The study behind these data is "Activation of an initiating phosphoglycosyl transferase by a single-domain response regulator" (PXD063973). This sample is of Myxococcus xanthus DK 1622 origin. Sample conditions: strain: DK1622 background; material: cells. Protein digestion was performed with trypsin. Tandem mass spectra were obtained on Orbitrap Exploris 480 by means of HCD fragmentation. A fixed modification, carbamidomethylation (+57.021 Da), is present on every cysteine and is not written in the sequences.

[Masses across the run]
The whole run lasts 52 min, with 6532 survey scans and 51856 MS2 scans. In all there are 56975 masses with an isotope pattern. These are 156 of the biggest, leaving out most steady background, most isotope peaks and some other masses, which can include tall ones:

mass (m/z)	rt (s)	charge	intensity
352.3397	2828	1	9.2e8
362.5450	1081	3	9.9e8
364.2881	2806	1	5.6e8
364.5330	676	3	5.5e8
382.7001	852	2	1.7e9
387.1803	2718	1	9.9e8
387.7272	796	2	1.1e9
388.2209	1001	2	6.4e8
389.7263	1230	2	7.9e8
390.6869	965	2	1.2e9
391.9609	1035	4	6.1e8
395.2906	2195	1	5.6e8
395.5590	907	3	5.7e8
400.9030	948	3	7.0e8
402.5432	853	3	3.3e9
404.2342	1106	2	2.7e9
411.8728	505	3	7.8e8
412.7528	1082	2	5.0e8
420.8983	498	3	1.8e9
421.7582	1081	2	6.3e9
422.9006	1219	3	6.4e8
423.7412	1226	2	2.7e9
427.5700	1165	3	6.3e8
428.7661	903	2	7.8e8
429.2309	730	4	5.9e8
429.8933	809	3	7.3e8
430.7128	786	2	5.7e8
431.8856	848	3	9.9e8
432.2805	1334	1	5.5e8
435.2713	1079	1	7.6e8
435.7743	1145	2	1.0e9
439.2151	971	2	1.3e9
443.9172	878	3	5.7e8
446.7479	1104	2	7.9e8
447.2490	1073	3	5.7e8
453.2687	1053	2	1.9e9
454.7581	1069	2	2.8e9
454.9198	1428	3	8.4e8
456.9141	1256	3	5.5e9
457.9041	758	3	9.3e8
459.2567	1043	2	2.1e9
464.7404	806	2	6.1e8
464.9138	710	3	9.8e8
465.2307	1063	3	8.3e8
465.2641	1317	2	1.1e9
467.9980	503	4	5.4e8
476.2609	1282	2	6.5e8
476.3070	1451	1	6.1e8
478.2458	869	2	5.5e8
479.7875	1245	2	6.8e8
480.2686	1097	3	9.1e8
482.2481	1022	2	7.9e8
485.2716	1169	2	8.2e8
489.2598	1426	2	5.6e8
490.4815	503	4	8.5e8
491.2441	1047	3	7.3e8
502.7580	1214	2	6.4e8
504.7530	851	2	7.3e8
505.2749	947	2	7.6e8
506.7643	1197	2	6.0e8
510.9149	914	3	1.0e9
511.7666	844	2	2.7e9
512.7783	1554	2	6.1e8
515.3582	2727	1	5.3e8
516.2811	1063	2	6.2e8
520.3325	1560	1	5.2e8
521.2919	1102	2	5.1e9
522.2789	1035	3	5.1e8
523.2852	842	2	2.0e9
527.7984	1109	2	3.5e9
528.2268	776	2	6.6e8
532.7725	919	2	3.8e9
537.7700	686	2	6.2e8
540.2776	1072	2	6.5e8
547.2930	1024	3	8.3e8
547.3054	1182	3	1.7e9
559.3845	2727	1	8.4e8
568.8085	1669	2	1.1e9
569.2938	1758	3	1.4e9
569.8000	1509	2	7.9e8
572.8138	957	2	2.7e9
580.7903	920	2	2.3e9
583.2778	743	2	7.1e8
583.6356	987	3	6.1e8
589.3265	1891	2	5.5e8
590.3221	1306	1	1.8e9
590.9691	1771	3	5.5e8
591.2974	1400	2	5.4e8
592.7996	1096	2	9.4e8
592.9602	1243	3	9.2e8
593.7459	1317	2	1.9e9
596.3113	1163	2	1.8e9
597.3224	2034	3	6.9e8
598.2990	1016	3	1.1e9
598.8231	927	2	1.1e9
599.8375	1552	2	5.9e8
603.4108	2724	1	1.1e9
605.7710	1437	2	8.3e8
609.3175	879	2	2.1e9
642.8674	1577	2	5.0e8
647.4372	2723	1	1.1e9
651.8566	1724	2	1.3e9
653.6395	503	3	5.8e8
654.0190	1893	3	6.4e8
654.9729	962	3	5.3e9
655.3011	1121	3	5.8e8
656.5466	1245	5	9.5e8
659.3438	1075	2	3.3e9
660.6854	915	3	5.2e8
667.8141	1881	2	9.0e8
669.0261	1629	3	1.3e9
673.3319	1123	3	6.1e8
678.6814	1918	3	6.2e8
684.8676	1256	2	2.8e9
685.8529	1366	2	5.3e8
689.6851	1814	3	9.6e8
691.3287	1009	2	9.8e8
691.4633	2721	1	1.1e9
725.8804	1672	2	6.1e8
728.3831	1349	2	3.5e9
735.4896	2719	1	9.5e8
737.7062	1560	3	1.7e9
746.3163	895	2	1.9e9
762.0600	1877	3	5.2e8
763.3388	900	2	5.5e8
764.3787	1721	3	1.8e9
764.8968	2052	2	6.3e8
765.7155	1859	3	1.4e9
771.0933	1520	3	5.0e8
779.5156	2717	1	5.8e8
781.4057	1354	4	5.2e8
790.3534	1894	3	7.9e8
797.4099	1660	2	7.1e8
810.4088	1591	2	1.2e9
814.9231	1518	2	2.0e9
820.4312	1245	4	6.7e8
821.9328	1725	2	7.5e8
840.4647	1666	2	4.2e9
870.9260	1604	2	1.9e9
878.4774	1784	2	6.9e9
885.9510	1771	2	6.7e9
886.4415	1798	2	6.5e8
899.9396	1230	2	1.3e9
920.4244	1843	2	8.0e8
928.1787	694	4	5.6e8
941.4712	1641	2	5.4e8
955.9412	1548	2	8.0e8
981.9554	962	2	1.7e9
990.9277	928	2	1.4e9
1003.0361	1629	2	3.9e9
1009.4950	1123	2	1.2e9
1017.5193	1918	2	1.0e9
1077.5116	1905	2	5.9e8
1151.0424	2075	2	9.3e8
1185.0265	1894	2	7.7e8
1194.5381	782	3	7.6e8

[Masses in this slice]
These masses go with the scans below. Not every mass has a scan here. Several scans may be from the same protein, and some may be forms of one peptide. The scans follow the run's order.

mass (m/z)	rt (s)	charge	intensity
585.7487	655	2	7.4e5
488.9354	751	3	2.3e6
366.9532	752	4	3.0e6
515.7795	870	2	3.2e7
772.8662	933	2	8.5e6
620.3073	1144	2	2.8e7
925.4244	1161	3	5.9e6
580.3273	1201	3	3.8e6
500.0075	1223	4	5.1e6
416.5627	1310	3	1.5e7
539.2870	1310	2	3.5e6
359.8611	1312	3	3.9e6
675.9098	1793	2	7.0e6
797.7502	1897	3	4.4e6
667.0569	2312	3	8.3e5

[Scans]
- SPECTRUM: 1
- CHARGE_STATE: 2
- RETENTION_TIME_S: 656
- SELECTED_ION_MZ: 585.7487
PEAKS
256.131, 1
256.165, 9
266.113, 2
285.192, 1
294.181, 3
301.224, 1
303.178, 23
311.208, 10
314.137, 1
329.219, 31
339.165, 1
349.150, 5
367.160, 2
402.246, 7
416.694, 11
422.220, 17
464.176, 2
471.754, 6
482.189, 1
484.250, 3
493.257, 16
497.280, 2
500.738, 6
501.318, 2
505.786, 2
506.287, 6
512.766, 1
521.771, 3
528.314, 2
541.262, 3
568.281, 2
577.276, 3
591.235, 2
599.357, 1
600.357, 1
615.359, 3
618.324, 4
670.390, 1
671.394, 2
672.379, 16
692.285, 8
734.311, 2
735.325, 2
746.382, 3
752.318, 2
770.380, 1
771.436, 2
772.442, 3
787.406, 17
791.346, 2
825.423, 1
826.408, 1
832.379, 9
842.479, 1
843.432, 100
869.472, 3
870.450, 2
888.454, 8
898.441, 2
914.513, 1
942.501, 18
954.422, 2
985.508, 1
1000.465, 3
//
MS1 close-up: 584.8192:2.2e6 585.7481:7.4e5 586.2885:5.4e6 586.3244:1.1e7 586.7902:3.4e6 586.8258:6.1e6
Top candidate: ESYVTDEDGR
Estimated confidence: 0.90
Also possible: none close
Peak assignments:
y5: 591.235
y6: 692.285
y7: 791.346
y8: 954.422
Probably mixed in: TKVPQSLDQR, charge 2, m/z 586.33; its peaks: y2 303.178, b3 329.219, y5 618.324, y6 746.382, y7 843.432, b8 869.472, y8 942.501

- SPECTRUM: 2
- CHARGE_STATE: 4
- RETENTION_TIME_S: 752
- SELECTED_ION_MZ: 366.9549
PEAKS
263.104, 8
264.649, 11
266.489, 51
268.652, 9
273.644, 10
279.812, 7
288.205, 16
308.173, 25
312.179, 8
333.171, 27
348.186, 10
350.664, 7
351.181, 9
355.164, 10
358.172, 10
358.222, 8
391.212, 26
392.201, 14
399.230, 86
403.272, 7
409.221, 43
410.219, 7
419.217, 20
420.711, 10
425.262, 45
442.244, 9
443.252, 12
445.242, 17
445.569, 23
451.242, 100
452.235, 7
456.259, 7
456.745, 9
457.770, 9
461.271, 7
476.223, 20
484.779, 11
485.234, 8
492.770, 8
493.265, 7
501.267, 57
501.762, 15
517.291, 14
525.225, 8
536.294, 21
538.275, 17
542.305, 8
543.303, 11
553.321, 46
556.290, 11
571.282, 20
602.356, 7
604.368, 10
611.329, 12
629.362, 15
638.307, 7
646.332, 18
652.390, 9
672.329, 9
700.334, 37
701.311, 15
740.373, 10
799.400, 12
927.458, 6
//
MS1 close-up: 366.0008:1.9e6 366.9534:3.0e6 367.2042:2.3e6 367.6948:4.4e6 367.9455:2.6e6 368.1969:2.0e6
Top candidate: LSRPTEEVQHLR
Estimated confidence: 0.98
Also possible: none close
Peak assignments:
y2: 288.205
y3: 425.262
y4: 553.321
y5: 652.390
y11^3+: 451.242
b8^2+: 456.745
y4-NH3: 536.294
y4-NH3^2+: 268.652
int SRPT: 442.244

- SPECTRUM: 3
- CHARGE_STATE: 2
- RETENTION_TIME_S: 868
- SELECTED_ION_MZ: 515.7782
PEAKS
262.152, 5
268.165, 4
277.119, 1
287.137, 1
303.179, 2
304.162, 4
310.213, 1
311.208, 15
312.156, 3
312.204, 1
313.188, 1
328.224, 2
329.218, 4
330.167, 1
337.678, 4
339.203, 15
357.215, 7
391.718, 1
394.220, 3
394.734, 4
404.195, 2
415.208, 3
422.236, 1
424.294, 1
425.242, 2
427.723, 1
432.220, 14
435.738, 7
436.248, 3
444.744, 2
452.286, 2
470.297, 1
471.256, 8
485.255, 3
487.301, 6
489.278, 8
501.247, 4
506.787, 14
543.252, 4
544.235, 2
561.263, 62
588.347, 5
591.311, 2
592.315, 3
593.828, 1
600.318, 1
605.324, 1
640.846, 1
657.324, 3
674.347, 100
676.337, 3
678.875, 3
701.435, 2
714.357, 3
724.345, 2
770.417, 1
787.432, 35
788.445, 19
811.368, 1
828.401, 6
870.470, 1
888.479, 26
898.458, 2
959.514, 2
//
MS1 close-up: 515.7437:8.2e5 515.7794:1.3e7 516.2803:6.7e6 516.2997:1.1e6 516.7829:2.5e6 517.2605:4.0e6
Top candidate: AATLIEQER
Estimated confidence: 0.99
Also possible: none close
Peak assignments:
y2: 304.162
y3: 432.220
y4: 561.263
y5: 674.347
y5^2+: 337.678
y6: 787.432
y6^2+: 394.220
y7: 888.479
y7^2+: 444.744
y8: 959.514
b4: 357.215
b5: 470.297
y2-NH3: 287.137
y4-H2O: 543.252
y4-NH3: 544.235
y5-NH3: 657.324
y7-H2O: 870.470
y7-H2O^2+: 435.738
y8-H2O^2+: 471.256
b4-H2O: 339.203
b5-H2O: 452.286
a4: 329.218
int TLI-H2O: 310.213
int TLI: 328.224

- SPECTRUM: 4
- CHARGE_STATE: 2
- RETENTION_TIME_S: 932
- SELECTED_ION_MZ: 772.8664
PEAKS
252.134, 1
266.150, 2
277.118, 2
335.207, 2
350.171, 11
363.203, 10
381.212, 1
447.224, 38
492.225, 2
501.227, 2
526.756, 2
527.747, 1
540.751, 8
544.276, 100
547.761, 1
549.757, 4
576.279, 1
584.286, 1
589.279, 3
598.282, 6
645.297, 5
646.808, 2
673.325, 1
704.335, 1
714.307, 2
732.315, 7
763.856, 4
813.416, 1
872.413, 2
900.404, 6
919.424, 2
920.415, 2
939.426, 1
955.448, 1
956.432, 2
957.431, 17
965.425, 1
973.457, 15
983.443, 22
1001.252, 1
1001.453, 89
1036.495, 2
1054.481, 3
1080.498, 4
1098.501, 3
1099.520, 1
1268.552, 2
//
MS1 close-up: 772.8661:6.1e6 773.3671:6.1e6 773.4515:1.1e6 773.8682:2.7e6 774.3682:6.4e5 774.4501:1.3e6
Top candidate: ERETESPATPPPAY
Estimated confidence: 0.90
Also possible: none close
Peak assignments:
y3: 350.171
y4: 447.224
y5: 544.276
y8: 813.416
b6: 732.315
b8: 900.404
b9: 1001.453
b9^2+: 501.227
b10: 1098.501
b10^2+: 549.757
b11^2+: 598.282
b12^2+: 646.808
b6-H2O: 714.307
b9-H2O: 983.443
b9-H2O^2+: 492.225
b10-H2O: 1080.498
b10-H2O^2+: 540.751
b11-H2O^2+: 589.279
b13-H2O^2+: 673.325
a8: 872.413
a9: 973.457
precursor-H2O^2+: 763.856
int PPA: 266.150
int PPPA: 363.203

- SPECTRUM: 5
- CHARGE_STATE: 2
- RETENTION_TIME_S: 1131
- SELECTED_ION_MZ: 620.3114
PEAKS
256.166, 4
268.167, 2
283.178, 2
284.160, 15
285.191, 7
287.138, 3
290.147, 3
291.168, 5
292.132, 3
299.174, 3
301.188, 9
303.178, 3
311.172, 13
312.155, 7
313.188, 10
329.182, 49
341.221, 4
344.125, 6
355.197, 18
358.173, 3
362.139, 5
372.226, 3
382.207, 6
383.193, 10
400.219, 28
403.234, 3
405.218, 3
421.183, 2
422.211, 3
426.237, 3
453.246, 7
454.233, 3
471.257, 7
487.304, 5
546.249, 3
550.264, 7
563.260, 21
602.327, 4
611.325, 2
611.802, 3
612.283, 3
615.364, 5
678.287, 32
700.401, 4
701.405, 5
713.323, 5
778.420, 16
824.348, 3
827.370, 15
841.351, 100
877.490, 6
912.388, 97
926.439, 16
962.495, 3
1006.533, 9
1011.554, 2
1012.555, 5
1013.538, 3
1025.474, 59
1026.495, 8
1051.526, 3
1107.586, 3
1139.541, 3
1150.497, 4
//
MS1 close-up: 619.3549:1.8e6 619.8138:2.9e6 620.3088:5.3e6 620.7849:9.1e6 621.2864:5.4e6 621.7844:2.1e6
Top candidate: GGVVVNYGAMSGK selected as M+1
Estimated confidence: 0.70
Also possible: none close
Peak assignments:
y3: 291.168
y4: 422.211
y6: 550.264
y7: 713.323
y8: 827.370
y9: 926.439
b4: 313.188
a4: 285.191

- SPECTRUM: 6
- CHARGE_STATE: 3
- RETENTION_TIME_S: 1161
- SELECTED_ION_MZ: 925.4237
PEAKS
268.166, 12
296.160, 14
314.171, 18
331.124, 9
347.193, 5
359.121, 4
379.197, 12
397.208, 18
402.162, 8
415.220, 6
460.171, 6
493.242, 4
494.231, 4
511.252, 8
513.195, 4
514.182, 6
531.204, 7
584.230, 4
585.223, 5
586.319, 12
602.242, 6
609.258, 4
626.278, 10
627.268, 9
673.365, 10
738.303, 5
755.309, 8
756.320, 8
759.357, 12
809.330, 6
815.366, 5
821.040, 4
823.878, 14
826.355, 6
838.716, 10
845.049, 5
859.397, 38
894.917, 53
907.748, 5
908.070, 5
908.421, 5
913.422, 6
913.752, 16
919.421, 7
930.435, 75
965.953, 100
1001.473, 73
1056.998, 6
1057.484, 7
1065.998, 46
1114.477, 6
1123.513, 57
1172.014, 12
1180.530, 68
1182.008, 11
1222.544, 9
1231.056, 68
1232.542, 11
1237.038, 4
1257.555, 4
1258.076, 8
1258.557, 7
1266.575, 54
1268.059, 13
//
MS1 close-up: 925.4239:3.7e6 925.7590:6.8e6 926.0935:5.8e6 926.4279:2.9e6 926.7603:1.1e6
Top candidate: ELATNDEAAAAAEAEERETESPAAEAK
Estimated confidence: 0.99
Also possible: none close
Peak assignments:
y3: 347.193
y6: 586.319
y14^2+: 759.357
y15^2+: 823.878
y16^2+: 859.397
y17^2+: 894.917
y18^2+: 930.435
y19^2+: 965.953
y20^2+: 1001.473
y21^2+: 1065.998
y22^2+: 1123.513
y23^2+: 1180.530
y24^2+: 1231.056
y24^3+: 821.040
y25^2+: 1266.575
b3: 314.171
b4: 415.220
b11: 1057.484
b13: 1257.555
y15-NH3^2+: 815.366
y21-H2O^2+: 1056.998
y23-NH3^2+: 1172.014
y24-NH3^2+: 1222.544
b3-H2O: 296.160
b4-H2O: 397.208
b5-H2O: 511.252
b6-H2O: 626.278
b6-NH3: 627.268
b8-H2O: 826.355
precursor-H2O^3+: 919.421
int TND: 331.124
int NDE: 359.121
int ATND: 402.162
int TNDE: 460.171

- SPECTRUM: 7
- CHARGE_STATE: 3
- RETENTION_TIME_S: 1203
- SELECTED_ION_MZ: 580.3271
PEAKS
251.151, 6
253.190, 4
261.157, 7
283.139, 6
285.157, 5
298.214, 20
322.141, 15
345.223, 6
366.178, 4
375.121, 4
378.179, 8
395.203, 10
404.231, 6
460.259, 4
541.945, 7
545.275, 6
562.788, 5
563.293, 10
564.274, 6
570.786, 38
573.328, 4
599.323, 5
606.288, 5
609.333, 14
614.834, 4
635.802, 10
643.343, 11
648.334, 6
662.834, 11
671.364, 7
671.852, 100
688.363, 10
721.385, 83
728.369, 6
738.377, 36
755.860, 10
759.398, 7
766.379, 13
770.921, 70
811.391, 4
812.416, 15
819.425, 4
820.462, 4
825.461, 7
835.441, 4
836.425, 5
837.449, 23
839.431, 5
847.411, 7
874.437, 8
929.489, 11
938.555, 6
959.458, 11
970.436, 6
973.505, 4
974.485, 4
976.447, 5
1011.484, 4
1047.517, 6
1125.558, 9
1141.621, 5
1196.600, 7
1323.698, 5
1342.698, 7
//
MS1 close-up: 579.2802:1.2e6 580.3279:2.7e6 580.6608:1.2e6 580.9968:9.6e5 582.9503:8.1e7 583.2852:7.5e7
Top candidate: VVVVGGSPAVREELEAK
Estimated confidence: 0.90
Also possible: none close
Peak assignments:
y10: 1141.621
y11^2+: 614.834
y12^2+: 643.343
y13: 1342.698
y13^2+: 671.852
y14^2+: 721.385
y15^2+: 770.921
y16^2+: 820.462
b3: 298.214

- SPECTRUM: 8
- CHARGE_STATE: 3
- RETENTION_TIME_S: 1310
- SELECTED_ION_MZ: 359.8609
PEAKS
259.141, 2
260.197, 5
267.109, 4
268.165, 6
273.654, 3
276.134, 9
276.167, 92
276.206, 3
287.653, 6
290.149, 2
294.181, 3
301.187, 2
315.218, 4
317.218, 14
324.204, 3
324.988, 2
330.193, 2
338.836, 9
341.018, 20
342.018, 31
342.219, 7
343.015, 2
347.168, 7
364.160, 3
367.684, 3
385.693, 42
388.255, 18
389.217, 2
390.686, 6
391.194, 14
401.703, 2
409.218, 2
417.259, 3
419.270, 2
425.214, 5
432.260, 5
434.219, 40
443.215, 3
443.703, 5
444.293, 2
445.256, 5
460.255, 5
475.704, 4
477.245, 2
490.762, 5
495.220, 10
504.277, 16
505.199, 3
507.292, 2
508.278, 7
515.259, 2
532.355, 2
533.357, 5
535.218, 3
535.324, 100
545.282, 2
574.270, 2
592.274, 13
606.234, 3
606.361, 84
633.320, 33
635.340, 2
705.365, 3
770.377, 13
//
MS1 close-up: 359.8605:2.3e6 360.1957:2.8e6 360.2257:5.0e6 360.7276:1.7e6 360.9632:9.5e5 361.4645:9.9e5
Top candidate: PLPHELDTR
Estimated confidence: 0.99
Also possible: none close
Peak assignments:
y2: 276.167
y3: 391.194
y4: 504.277
y5: 633.320
y6: 770.377
y6^2+: 385.693
y7^2+: 434.219
y8^2+: 490.762
b4: 445.256
b5^2+: 287.653
y2-NH3: 259.141
y7-H2O^2+: 425.214
a4: 417.259
int PHE: 364.160
int LPHE: 477.245
int HELD: 495.220
int PHELD: 592.274

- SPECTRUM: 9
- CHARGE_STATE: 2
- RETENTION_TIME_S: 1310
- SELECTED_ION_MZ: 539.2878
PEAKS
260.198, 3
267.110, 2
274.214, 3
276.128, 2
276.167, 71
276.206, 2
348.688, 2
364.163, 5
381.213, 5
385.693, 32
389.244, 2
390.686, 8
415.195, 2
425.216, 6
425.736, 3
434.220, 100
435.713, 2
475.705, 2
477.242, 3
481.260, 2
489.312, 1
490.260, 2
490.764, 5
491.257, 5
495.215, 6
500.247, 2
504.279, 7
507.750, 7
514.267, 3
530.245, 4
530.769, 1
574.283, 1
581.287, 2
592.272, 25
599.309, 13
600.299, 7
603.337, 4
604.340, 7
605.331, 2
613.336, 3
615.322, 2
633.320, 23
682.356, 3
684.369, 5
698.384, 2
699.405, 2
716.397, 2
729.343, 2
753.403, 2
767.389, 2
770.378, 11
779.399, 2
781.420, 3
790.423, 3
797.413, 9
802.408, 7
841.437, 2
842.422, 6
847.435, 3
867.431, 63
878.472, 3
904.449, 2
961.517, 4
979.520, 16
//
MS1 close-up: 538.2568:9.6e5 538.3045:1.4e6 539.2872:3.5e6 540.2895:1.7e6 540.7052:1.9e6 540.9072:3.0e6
Same neutral mass as scan 8, in a different charge state and at about the same time. Shared peaks include that scan's y2, y4, y5, y6, y6^2+, y7^2+ and y8^2+.
Top candidate: PLPHELDTR
Estimated confidence: 0.99
Also possible: none close
Peak assignments:
y2: 276.167
y4: 504.279
y5: 633.320
y6: 770.378
y6^2+: 385.693
y7: 867.431
y7^2+: 434.220
y8^2+: 490.764
b7: 802.408
y7-H2O^2+: 425.216
precursor-NH3^2+: 530.769
int HE: 267.110
int PHE: 364.163
int LPHE: 477.242
int PHELD: 592.272

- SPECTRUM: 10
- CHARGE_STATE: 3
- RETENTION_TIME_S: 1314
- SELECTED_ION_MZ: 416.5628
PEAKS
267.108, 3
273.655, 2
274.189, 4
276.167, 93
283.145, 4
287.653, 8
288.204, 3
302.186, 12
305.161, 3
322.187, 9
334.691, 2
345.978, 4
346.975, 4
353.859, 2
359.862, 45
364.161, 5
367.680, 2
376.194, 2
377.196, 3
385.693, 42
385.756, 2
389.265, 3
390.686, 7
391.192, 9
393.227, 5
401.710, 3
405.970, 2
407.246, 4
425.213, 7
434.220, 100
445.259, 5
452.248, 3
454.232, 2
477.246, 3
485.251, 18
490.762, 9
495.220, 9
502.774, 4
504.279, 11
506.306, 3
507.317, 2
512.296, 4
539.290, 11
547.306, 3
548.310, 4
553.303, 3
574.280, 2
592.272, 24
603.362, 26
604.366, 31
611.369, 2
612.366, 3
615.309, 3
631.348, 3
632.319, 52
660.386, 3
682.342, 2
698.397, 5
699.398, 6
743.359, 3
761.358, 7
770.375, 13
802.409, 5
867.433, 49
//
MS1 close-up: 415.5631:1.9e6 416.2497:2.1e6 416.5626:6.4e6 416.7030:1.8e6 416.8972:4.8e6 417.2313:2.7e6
Relative to scan 9, this peptide measures about 170.11 Da heavier. The two peak together, so the shorter may have broken off the longer in the ion source. The peaks in common include scan 9's y2, y4, y6, y6^2+, y7, y7^2+ and y8^2+.
Top candidate: GLPLPHELDTR
Estimated confidence: 0.99
Also possible: none close
Peak assignments:
y2: 276.167
y3: 391.192
y4: 504.279
y6: 770.375
y6^2+: 385.693
y7: 867.433
y7^2+: 434.220
y8^2+: 490.762
y9^2+: 539.290
y9^3+: 359.862
y5-H2O: 615.309
y7-H2O^2+: 425.213
int HE: 267.108
int PHE: 364.161
int PLPH: 445.259
int LPHE: 477.246
int HELD: 495.220
int PHELD: 592.272

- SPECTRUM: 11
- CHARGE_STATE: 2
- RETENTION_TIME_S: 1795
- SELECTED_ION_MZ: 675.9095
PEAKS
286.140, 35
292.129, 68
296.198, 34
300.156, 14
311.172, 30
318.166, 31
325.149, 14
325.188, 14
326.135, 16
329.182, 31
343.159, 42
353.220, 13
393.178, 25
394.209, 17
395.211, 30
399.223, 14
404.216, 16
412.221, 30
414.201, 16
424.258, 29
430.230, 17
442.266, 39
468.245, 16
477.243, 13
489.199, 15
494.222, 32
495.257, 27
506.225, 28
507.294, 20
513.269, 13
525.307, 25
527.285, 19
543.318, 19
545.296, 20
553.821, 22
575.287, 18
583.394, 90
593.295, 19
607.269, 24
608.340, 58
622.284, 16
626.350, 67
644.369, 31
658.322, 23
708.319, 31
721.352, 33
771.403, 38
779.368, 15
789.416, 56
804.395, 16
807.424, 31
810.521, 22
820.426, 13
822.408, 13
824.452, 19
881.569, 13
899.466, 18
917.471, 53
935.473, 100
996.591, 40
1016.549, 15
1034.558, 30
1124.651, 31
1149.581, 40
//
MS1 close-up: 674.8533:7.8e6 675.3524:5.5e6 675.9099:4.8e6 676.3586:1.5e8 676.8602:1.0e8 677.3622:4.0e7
Top candidate: LLQDANIPVLVR
Estimated confidence: 0.85
Also possible: none close
Peak assignments:
y5: 583.394
y7: 810.521
y8: 881.569
y9: 996.591
y10: 1124.651
y10-H2O^2+: 553.821

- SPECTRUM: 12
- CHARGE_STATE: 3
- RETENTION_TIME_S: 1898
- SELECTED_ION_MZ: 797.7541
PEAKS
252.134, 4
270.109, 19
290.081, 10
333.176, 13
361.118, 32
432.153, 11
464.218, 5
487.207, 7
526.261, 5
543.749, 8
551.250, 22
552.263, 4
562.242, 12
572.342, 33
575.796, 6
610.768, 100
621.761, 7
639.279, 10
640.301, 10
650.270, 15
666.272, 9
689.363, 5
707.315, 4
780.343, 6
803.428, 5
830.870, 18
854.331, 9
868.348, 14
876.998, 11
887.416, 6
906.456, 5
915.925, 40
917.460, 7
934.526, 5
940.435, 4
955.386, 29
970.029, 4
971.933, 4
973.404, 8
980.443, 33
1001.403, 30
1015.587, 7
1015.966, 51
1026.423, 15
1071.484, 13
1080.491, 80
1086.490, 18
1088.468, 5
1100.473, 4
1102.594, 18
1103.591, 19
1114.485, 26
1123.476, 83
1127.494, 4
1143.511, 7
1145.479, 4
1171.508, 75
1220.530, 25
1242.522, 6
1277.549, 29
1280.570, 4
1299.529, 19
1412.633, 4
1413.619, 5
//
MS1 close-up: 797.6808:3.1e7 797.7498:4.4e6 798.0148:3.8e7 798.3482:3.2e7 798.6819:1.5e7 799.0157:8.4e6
Top candidate: unidentified

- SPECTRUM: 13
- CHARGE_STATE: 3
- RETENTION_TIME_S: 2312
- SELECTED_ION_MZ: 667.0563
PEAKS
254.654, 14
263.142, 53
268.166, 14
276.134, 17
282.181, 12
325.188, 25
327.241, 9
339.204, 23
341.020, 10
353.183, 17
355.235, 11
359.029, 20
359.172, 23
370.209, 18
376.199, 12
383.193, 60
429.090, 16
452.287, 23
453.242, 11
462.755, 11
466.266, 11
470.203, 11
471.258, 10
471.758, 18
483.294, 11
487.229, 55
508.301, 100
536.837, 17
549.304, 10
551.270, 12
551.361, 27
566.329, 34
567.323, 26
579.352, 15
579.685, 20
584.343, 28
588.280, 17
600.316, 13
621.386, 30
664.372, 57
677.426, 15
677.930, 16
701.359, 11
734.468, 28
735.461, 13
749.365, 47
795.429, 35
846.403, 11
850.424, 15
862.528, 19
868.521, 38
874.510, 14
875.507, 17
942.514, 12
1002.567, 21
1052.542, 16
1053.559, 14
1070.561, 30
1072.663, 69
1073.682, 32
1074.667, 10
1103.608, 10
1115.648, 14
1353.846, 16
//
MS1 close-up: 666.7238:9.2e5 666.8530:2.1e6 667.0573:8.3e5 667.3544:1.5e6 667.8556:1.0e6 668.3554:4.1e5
Top candidate: no peptide assigned
Some peaks fit a peptide that may have been co-isolated: VYPGLDPALPLQLLPHVR, charge 3, m/z 666.72; its peaks: y4 508.301, y5 621.386, y6 734.468, y7 862.528, y9 1072.663

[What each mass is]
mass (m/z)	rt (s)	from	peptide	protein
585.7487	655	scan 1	ESYVTDEDGR	Lipoprotein (Q1CX74)
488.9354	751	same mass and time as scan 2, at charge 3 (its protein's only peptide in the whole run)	LSRPTEEVQHLR	8-oxo-dGTP diphosphatase (Q1D4B4) (rests on one peptide)
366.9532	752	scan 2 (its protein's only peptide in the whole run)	LSRPTEEVQHLR	8-oxo-dGTP diphosphatase (Q1D4B4) (rests on one peptide)
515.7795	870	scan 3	AATLIEQER	Uncharacterized protein (Q1D1Y0)
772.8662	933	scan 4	ERETESPATPPPAY	Uncharacterized protein (Q1D1Y0)
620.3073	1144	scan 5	GGVVVNYGAMSGK selected as M+1 (uncertain)	enoyl-[acyl-carrier-protein] reductase (Q1DE16), if the peptide is right
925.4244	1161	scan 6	ELATNDEAAAAAEAEERETESPAAEAK	Uncharacterized protein (Q1D1Y0)
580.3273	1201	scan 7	VVVVGGSPAVREELEAK	DUF2325 domain-containing protein (Q1D981)
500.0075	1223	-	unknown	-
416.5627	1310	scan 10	GLPLPHELDTR	Uncharacterized protein (Q1D1Y0)
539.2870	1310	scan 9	PLPHELDTR	Uncharacterized protein (Q1D1Y0)
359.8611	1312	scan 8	PLPHELDTR	Uncharacterized protein (Q1D1Y0)
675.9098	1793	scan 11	LLQDANIPVLVR	Uncharacterized protein (Q1D1Y0)
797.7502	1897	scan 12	unknown	-
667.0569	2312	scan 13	unknown	-

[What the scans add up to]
- Scans 3, 4, 6, 8, 9, 10 and 11: 6 peptides of Uncharacterized protein (MXAN_5190, Q1D1Y0). These scans cover residues 37-47, 67-78, 109-117 and 120-160 of its 160 residues.